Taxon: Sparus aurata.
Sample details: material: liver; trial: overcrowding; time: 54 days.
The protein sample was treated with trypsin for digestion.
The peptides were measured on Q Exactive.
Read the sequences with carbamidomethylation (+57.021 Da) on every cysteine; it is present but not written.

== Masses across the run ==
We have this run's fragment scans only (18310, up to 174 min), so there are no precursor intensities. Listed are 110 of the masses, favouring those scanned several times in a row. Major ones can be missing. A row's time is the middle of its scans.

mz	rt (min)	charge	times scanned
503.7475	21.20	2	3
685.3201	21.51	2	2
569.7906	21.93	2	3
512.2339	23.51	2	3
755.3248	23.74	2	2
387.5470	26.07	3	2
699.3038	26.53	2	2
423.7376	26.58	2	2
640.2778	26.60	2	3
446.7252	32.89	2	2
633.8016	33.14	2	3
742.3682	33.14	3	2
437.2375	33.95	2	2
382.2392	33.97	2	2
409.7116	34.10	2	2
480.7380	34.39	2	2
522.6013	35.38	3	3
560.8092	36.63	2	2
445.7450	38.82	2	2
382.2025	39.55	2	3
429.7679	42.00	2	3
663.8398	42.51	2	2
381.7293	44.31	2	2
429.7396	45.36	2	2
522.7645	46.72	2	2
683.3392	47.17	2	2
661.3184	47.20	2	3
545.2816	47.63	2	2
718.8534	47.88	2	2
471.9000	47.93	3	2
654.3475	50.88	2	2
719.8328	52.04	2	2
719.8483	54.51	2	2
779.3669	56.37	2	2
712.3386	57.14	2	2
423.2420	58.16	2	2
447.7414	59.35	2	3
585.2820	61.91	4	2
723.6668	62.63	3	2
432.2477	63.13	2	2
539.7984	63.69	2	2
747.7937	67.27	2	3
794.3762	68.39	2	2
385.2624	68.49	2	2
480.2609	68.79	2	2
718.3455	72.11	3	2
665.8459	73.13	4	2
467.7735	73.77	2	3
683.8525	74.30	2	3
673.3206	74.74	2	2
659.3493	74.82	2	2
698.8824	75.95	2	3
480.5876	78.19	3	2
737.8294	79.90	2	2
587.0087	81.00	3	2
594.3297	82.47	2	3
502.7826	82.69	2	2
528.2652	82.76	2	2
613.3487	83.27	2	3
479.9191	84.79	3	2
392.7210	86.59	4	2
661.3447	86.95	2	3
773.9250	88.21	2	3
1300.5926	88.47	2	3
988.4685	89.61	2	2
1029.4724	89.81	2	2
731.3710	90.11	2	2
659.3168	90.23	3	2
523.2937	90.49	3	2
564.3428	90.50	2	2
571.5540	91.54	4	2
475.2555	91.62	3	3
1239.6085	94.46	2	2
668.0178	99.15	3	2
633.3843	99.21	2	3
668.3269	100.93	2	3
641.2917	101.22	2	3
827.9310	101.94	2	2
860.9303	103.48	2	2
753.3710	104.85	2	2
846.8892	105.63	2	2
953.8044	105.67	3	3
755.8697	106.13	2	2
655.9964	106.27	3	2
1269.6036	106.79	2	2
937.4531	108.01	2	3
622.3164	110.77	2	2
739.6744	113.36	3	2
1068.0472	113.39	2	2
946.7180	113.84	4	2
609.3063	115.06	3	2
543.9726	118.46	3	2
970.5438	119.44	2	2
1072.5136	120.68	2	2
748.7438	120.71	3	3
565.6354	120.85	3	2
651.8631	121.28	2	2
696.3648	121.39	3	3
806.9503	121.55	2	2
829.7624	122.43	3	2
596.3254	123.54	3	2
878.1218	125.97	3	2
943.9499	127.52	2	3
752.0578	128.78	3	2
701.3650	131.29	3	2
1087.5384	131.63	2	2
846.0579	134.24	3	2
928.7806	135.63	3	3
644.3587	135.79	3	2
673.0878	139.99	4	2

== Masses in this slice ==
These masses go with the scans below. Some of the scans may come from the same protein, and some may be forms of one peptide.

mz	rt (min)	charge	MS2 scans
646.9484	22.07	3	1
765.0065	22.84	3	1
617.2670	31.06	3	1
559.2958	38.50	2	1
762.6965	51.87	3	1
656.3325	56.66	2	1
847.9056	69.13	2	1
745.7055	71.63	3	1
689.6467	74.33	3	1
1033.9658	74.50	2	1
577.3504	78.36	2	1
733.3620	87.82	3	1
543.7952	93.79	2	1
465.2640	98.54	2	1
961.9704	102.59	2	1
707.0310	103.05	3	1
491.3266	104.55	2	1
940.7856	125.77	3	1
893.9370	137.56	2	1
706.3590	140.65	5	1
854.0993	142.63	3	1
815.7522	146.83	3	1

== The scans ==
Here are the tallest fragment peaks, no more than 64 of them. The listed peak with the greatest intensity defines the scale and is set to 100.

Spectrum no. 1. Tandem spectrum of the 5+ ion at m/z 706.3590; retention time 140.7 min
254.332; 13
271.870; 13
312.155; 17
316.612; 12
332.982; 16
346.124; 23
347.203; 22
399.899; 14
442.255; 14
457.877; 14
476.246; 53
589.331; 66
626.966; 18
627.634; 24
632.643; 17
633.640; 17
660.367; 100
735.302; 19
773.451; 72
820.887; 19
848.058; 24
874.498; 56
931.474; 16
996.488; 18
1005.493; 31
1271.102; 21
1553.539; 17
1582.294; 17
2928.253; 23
Identified fragments: 347.20: y3; 476.25: y4; 589.33: y5; 660.37: y6; 773.45: y7; 874.50: y8; 1005.49: b20++; 1271.10: b24++; 996.49: b20-H2O++; 346.12: internal TED
Candidate sequences:
  THTEGVTIGNHTPHGQAASIWTEDLTLALETAR - 90%

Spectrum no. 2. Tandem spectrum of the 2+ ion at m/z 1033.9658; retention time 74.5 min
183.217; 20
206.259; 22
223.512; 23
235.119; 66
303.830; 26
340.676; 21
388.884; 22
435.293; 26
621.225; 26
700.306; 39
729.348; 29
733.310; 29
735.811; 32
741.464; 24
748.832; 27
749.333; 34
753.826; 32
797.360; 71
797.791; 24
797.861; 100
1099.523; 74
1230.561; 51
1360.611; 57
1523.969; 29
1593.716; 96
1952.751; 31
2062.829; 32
Identified fragments: 700.31: y6; 1099.52: y10; 1230.56: y11; 748.83: y13++; 1593.72: y14; 797.36: y14++; 749.33: y13++ isotope; 797.86: y14++ isotope
Candidate sequences:
  SGTVEPHEMSQAISSMGYR - 90%

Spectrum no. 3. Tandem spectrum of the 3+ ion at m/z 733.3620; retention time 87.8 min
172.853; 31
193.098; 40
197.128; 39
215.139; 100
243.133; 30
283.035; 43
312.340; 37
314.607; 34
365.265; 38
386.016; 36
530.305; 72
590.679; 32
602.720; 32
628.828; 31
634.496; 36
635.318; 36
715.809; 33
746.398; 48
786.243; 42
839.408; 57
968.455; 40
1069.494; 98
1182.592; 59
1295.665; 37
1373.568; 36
Identified fragments: 530.31: y5; 839.41: y8; 968.46: y9; 1069.49: y10; 1182.59: y11; 1295.67: y12; 746.40: y14++; 243.13: b2; 215.14: a2; 197.13: internal PV
Candidate sequences:
  LEGYDEPVLITEHGDLGQGR - 90%

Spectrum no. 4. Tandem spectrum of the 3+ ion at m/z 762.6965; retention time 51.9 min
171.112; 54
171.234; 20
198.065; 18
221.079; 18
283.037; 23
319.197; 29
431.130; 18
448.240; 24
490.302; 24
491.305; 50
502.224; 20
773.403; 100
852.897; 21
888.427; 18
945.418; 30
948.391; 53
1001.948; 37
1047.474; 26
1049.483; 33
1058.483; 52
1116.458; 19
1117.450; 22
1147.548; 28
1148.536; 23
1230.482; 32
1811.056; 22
Identified fragments: 319.20: y3; 448.24: y4; 773.40: y7; 888.43: y8; 1001.95: y18++; 1058.48: y19++; 171.11: b2; 1049.48: y19-H2O++
Candidate sequences:
  AVLNGEVEDRDEADPVEETAK - 90%

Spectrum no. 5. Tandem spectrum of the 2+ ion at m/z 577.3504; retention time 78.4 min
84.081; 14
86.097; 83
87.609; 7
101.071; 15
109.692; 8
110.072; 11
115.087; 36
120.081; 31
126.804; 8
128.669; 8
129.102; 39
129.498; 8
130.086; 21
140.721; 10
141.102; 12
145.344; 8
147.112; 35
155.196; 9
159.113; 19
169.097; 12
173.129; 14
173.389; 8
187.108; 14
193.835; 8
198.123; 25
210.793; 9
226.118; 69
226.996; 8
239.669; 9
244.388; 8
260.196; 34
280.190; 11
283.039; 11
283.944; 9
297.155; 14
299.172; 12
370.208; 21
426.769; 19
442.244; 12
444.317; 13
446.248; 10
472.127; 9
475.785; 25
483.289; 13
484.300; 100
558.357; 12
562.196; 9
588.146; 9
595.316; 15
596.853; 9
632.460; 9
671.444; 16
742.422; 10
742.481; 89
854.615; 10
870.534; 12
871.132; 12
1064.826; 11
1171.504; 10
Identified fragments: 147.11: y1; 260.20: y2; 444.32: y4; 558.36: y5; 671.44: y6; 742.48: y7; 870.53: y8; 484.30: y9++; 187.11: b2; 129.10: y1-H2O; 130.09: y1-NH3; 475.79: y9-NH3++; 169.10: b2-H2O; 159.11: a2; 198.12: internal PQ-CO; 226.12: internal PQ; 297.16: internal PQA; 299.17: internal ALN; 370.21: internal ALNA; 595.32: internal PQALNA; 84.08: imm K-NH3; 86.10: imm L/I; 101.07: imm Q
Candidate sequences:
  VSPQALNAIIK - 99%

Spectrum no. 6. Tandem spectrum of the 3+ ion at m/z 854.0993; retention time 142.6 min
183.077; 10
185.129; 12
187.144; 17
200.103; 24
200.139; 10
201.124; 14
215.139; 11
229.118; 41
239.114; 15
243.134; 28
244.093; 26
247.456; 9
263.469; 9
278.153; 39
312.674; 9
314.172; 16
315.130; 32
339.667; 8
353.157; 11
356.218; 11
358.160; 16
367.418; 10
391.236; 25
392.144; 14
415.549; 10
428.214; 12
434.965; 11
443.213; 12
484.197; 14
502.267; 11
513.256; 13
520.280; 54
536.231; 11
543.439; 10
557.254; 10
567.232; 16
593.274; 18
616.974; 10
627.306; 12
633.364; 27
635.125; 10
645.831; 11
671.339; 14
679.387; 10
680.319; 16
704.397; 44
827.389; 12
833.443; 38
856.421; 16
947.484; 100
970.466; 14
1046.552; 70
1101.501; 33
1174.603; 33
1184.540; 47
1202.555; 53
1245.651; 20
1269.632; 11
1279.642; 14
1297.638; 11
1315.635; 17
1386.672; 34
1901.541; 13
Identified fragments: 278.15: y2; 391.24: y3; 520.28: y4; 633.36: y5; 704.40: y6; 833.44: y7; 947.48: y8; 1046.55: y9; 1174.60: y10; 1245.65: y11; 229.12: b2; 358.16: b3; 856.42: b7; 970.47: b8; 1101.50: b9; 1202.56: b10; 1315.64: b11; 1386.67: b12; 502.27: y4-H2O; 1184.54: b10-H2O; 201.12: a2; 185.13: internal LA; 187.14: internal IT-CO; 200.10: internal AQ; 215.14: internal IT; 239.11: internal TH; 243.13: internal IE; 244.09: internal NE; 314.17: internal EAI; 315.13: internal NEA; 353.16: internal THN; 356.22: internal IEL; 392.14: internal DEF; 428.21: internal NEAI; 443.21: internal EAIE; 484.20: internal THNM
Candidate sequences:
  LDEFITHNMTLAQVNEAIELMK - 99%

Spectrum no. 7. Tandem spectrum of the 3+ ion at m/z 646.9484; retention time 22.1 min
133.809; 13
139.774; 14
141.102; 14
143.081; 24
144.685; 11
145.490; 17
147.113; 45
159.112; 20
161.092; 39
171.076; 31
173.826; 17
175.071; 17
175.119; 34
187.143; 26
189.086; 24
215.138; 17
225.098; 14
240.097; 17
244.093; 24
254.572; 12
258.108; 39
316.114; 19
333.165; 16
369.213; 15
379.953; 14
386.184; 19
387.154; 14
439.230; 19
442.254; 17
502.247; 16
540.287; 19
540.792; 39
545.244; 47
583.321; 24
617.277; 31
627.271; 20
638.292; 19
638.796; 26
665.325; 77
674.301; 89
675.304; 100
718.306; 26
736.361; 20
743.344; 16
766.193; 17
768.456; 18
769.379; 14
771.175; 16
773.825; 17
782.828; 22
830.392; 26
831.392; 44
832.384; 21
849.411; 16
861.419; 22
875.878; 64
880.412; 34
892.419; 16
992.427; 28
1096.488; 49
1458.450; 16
Identified fragments: 175.12: y1; 439.23: y3; 665.33: y5; 333.17: y5++; 736.36: y6; 880.41: y8; 1096.49: y10; 617.28: y11++; 718.31: y13++; 782.83: y14++; 875.88: y16++; 189.09: b2; 992.43: y9-NH3; 773.83: y14-H2O++; 171.08: b2-H2O; 258.11: b3-H2O; 161.09: a2
Candidate sequences:
  STSVESDHSEGSAPEYTR - 99%

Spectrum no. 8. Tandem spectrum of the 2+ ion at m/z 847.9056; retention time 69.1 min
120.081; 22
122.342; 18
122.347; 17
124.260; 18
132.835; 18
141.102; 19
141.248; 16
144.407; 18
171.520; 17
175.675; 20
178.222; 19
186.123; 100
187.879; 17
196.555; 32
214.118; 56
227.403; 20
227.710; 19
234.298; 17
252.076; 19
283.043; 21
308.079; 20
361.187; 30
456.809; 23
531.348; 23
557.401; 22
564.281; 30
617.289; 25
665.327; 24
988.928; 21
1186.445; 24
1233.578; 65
Identified fragments: 564.28: y5; 665.33: y6; 1233.58: y11; 617.29: y11++; 214.12: b2; 361.19: b3; 186.12: a2; 120.08: imm F
Candidate sequences:
  NVFTPDEQVTVTCGK - 90%

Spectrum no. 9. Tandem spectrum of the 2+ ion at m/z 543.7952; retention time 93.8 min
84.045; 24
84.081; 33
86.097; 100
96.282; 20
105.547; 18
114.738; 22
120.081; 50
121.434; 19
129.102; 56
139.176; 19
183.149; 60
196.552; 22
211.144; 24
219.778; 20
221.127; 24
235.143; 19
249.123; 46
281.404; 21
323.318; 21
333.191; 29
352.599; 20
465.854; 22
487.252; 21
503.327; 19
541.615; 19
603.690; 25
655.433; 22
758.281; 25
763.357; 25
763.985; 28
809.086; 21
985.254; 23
Identified fragments: 333.19: y2; 763.36: y6; 487.25: y8++; 211.14: b2; 129.10: y1-H2O; 183.15: a2; 84.08: imm K-NH3; 86.10: imm L/I
Candidate sequences:
  IPIDVTDWK - 99%

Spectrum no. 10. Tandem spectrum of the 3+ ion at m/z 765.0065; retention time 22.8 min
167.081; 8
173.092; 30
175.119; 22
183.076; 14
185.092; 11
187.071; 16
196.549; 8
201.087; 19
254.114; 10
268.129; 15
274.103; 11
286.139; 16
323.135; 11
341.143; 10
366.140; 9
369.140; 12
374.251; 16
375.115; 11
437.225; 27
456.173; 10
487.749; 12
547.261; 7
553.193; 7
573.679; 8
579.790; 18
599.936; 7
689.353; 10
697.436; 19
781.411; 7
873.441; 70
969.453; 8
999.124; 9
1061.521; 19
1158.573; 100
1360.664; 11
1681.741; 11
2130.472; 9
Identified fragments: 175.12: y1; 374.25: y3; 689.35: y6; 873.44: y8; 437.23: y8++; 487.75: y9++; 1061.52: y10; 1158.57: y11; 579.79: y11++; 1360.66: y13; 201.09: b2; 183.08: b2-H2O; 254.11: b3-H2O; 369.14: b4-H2O; 456.17: b5-H2O; 173.09: a2; 167.08: internal PS-H2O; 185.09: internal PS; 187.07: internal AD; 268.13: internal TPS-H2O; 274.10: internal ADS; 286.14: internal TPS; 375.12: internal DSDG
Candidate sequences:
  EAADSDGDATTTPSTPSAEDAKR - 90%

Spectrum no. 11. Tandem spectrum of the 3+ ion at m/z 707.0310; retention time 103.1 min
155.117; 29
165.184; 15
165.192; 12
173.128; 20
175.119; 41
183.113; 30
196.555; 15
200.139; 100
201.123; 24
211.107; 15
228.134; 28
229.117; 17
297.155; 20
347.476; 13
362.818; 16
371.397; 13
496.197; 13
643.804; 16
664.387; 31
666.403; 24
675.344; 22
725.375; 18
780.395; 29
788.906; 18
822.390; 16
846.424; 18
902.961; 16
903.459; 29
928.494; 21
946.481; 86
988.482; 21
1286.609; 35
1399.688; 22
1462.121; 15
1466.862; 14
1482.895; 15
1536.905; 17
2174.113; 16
Identified fragments: 175.12: y1; 664.39: y5; 675.34: y12++; 788.91: y14++; 846.42: y15++; 902.96: y16++; 946.48: y17++; 228.13: b2; 988.48: y8-NH3; 780.40: y14-NH3++; 211.11: b2-NH3; 297.16: b3-H2O; 200.14: a2; 173.13: internal IS-CO; 183.11: internal IS-H2O; 201.12: internal IS; 229.12: internal LD; 903.46: y16++ isotope
Candidate sequences:
  NISLDQVASSVPEDYIGRR - 90%
Probable co-eluting peptide: STNGDTFLGGEDFDQHLLR (3+, m/z 708.00): 666.40: y5; 928.49: y7; 1286.61: y11; 1399.69: y12

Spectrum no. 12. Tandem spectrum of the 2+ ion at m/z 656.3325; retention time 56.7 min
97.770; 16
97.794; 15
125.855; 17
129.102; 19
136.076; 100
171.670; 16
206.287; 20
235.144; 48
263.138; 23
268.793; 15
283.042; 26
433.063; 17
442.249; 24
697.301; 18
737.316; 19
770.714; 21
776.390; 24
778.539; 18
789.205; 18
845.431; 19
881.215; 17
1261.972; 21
Identified fragments: 845.43: y8; 263.14: b2; 129.10: y1-H2O; 235.14: a2; 136.08: imm Y
Candidate sequences:
  YVGFGNTVTPEK - 60%

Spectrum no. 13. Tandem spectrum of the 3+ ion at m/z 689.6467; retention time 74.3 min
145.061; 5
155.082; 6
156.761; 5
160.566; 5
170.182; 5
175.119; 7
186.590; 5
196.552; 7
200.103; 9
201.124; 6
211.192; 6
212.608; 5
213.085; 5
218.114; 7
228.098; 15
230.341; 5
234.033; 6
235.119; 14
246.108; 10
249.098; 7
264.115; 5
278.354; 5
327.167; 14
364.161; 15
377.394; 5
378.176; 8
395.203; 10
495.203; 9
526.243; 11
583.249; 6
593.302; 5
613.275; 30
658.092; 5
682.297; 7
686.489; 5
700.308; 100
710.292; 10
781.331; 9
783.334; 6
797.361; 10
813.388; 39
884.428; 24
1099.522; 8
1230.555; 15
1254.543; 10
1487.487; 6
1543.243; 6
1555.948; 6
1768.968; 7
Same neutral mass as scan 2, at another charge and at about the same time. Shared peaks include that scan's y6, y10, y11 and y14++.
Identified fragments: 175.12: y1; 395.20: y3; 526.24: y4; 613.28: y5; 700.31: y6; 813.39: y7; 884.43: y8; 1099.52: y10; 1230.56: y11; 797.36: y14++; 145.06: b2; 246.11: b3; 1254.54: b12; 378.18: y3-NH3; 682.30: y6-H2O; 228.10: b3-H2O; 327.17: b4-H2O; 583.25: b11-H2O++; 218.11: a3; 200.10: internal QA; 201.12: internal TV; 235.12: internal PH; 364.16: internal EPH; 495.20: internal PHEM; 710.29: internal PHEMSQ
Candidate sequences:
  SGTVEPHEMSQAISSMGYR - 99%

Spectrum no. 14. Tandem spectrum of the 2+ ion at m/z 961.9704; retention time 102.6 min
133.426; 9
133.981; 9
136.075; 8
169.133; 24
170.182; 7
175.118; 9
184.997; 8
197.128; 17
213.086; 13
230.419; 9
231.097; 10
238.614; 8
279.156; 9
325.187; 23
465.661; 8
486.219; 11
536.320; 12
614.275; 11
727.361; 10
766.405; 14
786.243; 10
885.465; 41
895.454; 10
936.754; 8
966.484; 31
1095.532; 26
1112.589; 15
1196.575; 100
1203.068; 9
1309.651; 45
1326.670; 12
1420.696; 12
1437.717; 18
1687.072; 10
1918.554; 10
Identified fragments: 175.12: y1; 536.32: y4; 766.41: y6; 895.45: y7; 966.48: y8; 1095.53: y9; 1196.58: y10; 1309.65: y11; 1437.72: y12; 486.22: b5; 614.28: b6; 727.36: b7; 1420.70: y12-NH3; 169.13: internal PV-CO; 197.13: internal PV; 213.09: internal DP; 231.10: internal TE; 325.19: internal PVQ; 136.08: imm Y
Candidate sequences:
  SSDPVQLTEAETEYVVR - 99%

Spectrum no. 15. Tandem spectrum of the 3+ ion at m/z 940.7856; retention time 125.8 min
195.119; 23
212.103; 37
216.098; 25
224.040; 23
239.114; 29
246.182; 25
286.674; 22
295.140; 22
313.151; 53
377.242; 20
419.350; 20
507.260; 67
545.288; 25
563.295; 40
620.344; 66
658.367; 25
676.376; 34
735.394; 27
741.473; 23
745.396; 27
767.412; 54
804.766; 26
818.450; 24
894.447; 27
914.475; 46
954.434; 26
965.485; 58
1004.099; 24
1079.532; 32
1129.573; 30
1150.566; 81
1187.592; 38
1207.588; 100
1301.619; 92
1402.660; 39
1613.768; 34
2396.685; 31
Identified fragments: 246.18: y2; 507.26: y4; 620.34: y5; 767.41: y6; 914.48: y7; 1129.57: y9; 1301.62: y11; 1402.66: y12; 1613.77: y14; 239.11: b2; 563.30: b6; 676.38: b7; 894.45: b9; 965.49: b10; 1079.53: b11; 1150.57: b12; 1207.59: b13; 545.29: b6-H2O; 658.37: b7-H2O; 745.40: b8-H2O; 212.10: internal PN; 216.10: internal NT; 295.14: internal PNT-H2O; 313.15: internal PNT
Candidate sequences:
  HTGPGILSMANAGPNTN[Deamidated]GSQFFLCTVK - 95%

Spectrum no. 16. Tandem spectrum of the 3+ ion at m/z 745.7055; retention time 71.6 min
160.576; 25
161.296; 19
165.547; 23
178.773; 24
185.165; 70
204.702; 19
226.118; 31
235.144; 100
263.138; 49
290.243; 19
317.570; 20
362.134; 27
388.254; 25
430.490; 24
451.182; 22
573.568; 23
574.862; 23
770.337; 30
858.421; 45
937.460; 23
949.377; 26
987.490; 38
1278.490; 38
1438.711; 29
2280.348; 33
Identified fragments: 388.25: y3; 858.42: y7; 937.46: y17++; 263.14: b2; 235.14: a2
Candidate sequences:
  YVVGSVLSEGEEKPDEELQK - 60%

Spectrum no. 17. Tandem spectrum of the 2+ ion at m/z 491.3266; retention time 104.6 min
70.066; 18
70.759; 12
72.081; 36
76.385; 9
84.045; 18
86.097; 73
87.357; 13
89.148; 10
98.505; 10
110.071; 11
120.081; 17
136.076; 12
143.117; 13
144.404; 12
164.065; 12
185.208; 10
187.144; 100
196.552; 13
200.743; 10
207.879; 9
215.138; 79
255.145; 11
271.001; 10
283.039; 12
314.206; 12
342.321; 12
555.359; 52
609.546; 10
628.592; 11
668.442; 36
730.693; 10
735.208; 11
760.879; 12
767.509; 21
Identified fragments: 555.36: y5; 668.44: y6; 767.51: y7; 215.14: b2; 314.21: b3; 255.15: y2-NH3; 187.14: a2; 70.07: imm P; 72.08: imm V; 86.10: imm L/I
Candidate sequences:
  TLVLGILPR - 90%

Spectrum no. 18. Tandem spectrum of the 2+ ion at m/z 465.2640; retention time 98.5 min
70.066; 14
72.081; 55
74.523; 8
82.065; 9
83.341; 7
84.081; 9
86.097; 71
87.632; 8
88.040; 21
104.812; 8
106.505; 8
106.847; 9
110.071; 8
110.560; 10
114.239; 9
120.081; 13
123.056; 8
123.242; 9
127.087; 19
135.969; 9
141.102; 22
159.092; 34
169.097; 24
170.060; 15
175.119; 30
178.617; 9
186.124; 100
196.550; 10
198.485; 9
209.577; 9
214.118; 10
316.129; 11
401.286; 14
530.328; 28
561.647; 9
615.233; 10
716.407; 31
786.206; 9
Identified fragments: 175.12: y1; 401.29: y3; 530.33: y4; 716.41: y5; 214.12: b2; 186.12: a2; 316.13: internal WE; 72.08: imm V; 86.10: imm L/I; 159.09: imm W
Candidate sequences:
  NVWEILR - 60%

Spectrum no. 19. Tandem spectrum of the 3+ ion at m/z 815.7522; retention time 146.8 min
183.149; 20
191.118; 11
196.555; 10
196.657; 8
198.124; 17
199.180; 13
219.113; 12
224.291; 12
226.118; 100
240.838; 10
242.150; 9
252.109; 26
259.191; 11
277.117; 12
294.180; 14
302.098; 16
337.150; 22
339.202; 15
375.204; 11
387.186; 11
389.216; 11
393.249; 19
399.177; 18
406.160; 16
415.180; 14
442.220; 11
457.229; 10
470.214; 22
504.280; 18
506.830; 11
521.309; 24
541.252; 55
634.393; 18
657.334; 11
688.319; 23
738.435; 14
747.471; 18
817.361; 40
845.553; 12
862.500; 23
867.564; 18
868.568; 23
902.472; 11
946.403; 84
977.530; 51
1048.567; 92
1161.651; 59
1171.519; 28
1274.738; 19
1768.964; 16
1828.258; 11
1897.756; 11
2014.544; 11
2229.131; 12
Identified fragments: 393.25: y3; 521.31: y4; 634.39: y5; 747.47: y6; 862.50: y7; 977.53: y8; 1048.57: y9; 1161.65: y10; 1274.74: y11; 252.11: b3; 399.18: b4; 470.21: b5; 541.25: b6; 688.32: b7; 817.36: b8; 946.40: b9; 1171.52: b11; 504.28: y4-NH3; 442.22: a5; 191.12: internal FA-CO; 198.12: internal PQ-CO; 219.11: internal FA; 226.12: internal PQ; 242.15: internal QL; 277.12: internal FE; 302.10: internal ADD; 339.20: internal PQL; 375.20: internal QFV; 389.22: internal IQF; 406.16: internal FEE; 415.18: internal LADD; 457.23: internal DDII
Candidate sequences:
  GGHFAAFEEPQLLADDIIQFVK - 99%

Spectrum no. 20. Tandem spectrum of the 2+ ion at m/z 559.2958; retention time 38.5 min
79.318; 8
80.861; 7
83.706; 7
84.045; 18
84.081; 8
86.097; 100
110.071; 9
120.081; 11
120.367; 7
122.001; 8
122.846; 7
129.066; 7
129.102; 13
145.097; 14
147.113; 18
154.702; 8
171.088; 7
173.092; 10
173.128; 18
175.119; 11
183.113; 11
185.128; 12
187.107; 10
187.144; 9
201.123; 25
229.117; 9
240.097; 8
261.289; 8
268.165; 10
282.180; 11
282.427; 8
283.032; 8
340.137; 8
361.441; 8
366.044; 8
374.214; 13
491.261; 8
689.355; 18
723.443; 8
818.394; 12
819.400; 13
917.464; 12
Identified fragments: 175.12: y1; 374.21: y3; 689.36: y6; 818.39: y7; 917.46: y8; 201.12: b2; 183.11: b2-H2O; 282.18: b3-H2O; 173.13: a2; 187.11: internal SV; 229.12: internal VE; 84.05: imm E-H2O; 86.10: imm L/I
Candidate sequences:
  LSVEESVAQR - 99%

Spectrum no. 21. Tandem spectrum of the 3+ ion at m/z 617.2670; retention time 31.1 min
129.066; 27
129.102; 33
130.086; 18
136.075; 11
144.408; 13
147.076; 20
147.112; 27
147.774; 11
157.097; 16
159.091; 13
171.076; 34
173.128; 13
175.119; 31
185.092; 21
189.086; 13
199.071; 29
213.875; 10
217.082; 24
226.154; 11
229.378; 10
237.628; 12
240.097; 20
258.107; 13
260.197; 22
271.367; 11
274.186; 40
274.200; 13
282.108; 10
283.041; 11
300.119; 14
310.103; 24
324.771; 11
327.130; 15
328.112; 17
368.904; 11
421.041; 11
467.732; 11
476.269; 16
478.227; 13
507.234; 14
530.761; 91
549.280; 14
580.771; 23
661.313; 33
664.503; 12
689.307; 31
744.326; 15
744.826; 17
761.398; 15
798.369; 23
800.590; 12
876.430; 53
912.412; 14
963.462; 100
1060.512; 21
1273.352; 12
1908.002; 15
Identified fragments: 175.12: y1; 274.19: y2; 661.31: y5; 798.37: y6; 912.41: y7; 507.23: y8++; 580.77: y9++; 217.08: b2; 744.33: y12-NH3++; 199.07: b2-H2O; 328.11: b3-H2O; 189.09: a2; 744.83: y12-NH3++ isotope
Candidate sequences:
  ESEQSEFTNHEEEVR - 99%

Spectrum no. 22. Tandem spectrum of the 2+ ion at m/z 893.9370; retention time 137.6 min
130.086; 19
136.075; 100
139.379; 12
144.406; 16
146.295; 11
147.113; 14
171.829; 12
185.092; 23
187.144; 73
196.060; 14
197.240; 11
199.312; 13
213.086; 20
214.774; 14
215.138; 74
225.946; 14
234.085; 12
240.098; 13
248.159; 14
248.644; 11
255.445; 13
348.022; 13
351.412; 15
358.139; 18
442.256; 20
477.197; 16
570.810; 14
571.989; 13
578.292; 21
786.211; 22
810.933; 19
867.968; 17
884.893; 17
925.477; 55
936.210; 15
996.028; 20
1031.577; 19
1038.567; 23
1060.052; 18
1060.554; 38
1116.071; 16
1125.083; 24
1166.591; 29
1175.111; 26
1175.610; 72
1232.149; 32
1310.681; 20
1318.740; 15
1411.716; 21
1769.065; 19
Identified fragments: 147.11: y1; 248.16: y2; 578.29: y5; 925.48: y8; 1038.57: y9; 1310.68: y12; 1411.72: y13; 213.09: b2; 477.20: b4; 130.09: y1-NH3; 358.14: b3-H2O; 185.09: a2; 136.08: imm Y
Candidate sequences:
  DPYTGNTISLFQAMTK - 99%

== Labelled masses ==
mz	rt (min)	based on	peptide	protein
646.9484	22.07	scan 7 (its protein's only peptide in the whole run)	STSVESDHSEGSAPEYTR	svild (rests on one peptide)
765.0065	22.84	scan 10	EAADSDGDATTTPSTPSAEDAKR	dkc1
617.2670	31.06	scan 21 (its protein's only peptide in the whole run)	ESEQSEFTNHEEEVR	RBPMS (rests on one peptide)
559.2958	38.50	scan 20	LSVEESVAQR	EPPK1
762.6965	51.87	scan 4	AVLNGEVEDRDEADPVEETAK	METAP2
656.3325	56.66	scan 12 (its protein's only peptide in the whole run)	YVGFGNTVTPEK (uncertain)	ARFGAP1, if the peptide is right (rests on one peptide)
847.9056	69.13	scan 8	NVFTPDEQVTVTCGK	Sushi domain-containing protein (A0A671VP38)
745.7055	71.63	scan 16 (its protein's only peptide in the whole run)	YVVGSVLSEGEEKPDEELQK (uncertain)	TEX264, if the peptide is right (rests on one peptide)
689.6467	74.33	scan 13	SGTVEPHEMSQAISSMGYR	GCA
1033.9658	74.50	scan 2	SGTVEPHEMSQAISSMGYR	GCA
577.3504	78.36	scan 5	VSPQALNAIIK	GCA
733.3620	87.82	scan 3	LEGYDEPVLITEHGDLGQGR	capza1b
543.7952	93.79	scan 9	IPIDVTDWK	NFS1
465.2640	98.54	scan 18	NVWEILR (uncertain)	Epoxide hydrolase 1 (A0A671YVR0), if the peptide is right
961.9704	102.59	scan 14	SSDPVQLTEAETEYVVR	COPG2
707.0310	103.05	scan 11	NISLDQVASSVPEDYIGRR	LLGL2
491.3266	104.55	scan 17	TLVLGILPR	PAFAH1B3
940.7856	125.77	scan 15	HTGPGILSMANAGPNTN[Deamidated]GSQFFLCTVK	Peptidyl-prolyl cis-trans isomerase (A0A671YKH6)
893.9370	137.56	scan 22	DPYTGNTISLFQAMTK	EPPK1
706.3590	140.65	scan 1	THTEGVTIGNHTPHGQAASIWTEDLTLALETAR	aldh16a1
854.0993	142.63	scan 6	LDEFITHNMTLAQVNEAIELMK	Alcohol dehydrogenase 1 (A0A671WN04)
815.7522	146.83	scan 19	GGHFAAFEEPQLLADDIIQFVK	Epoxide hydrolase 1 (A0A671YVR0)

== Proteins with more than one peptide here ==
- Scans 2, 5 and 13: 2 peptides of Grancalcin (GCA, A0A671YC44). These scans cover residues 165-194 of its 246 residues.
- Scans 20 and 22: 2 peptides of Epiplakin 1 (EPPK1, A0A671YTV5). These scans cover residues 1606-1615 and 1637-1652 of its 3531 residues.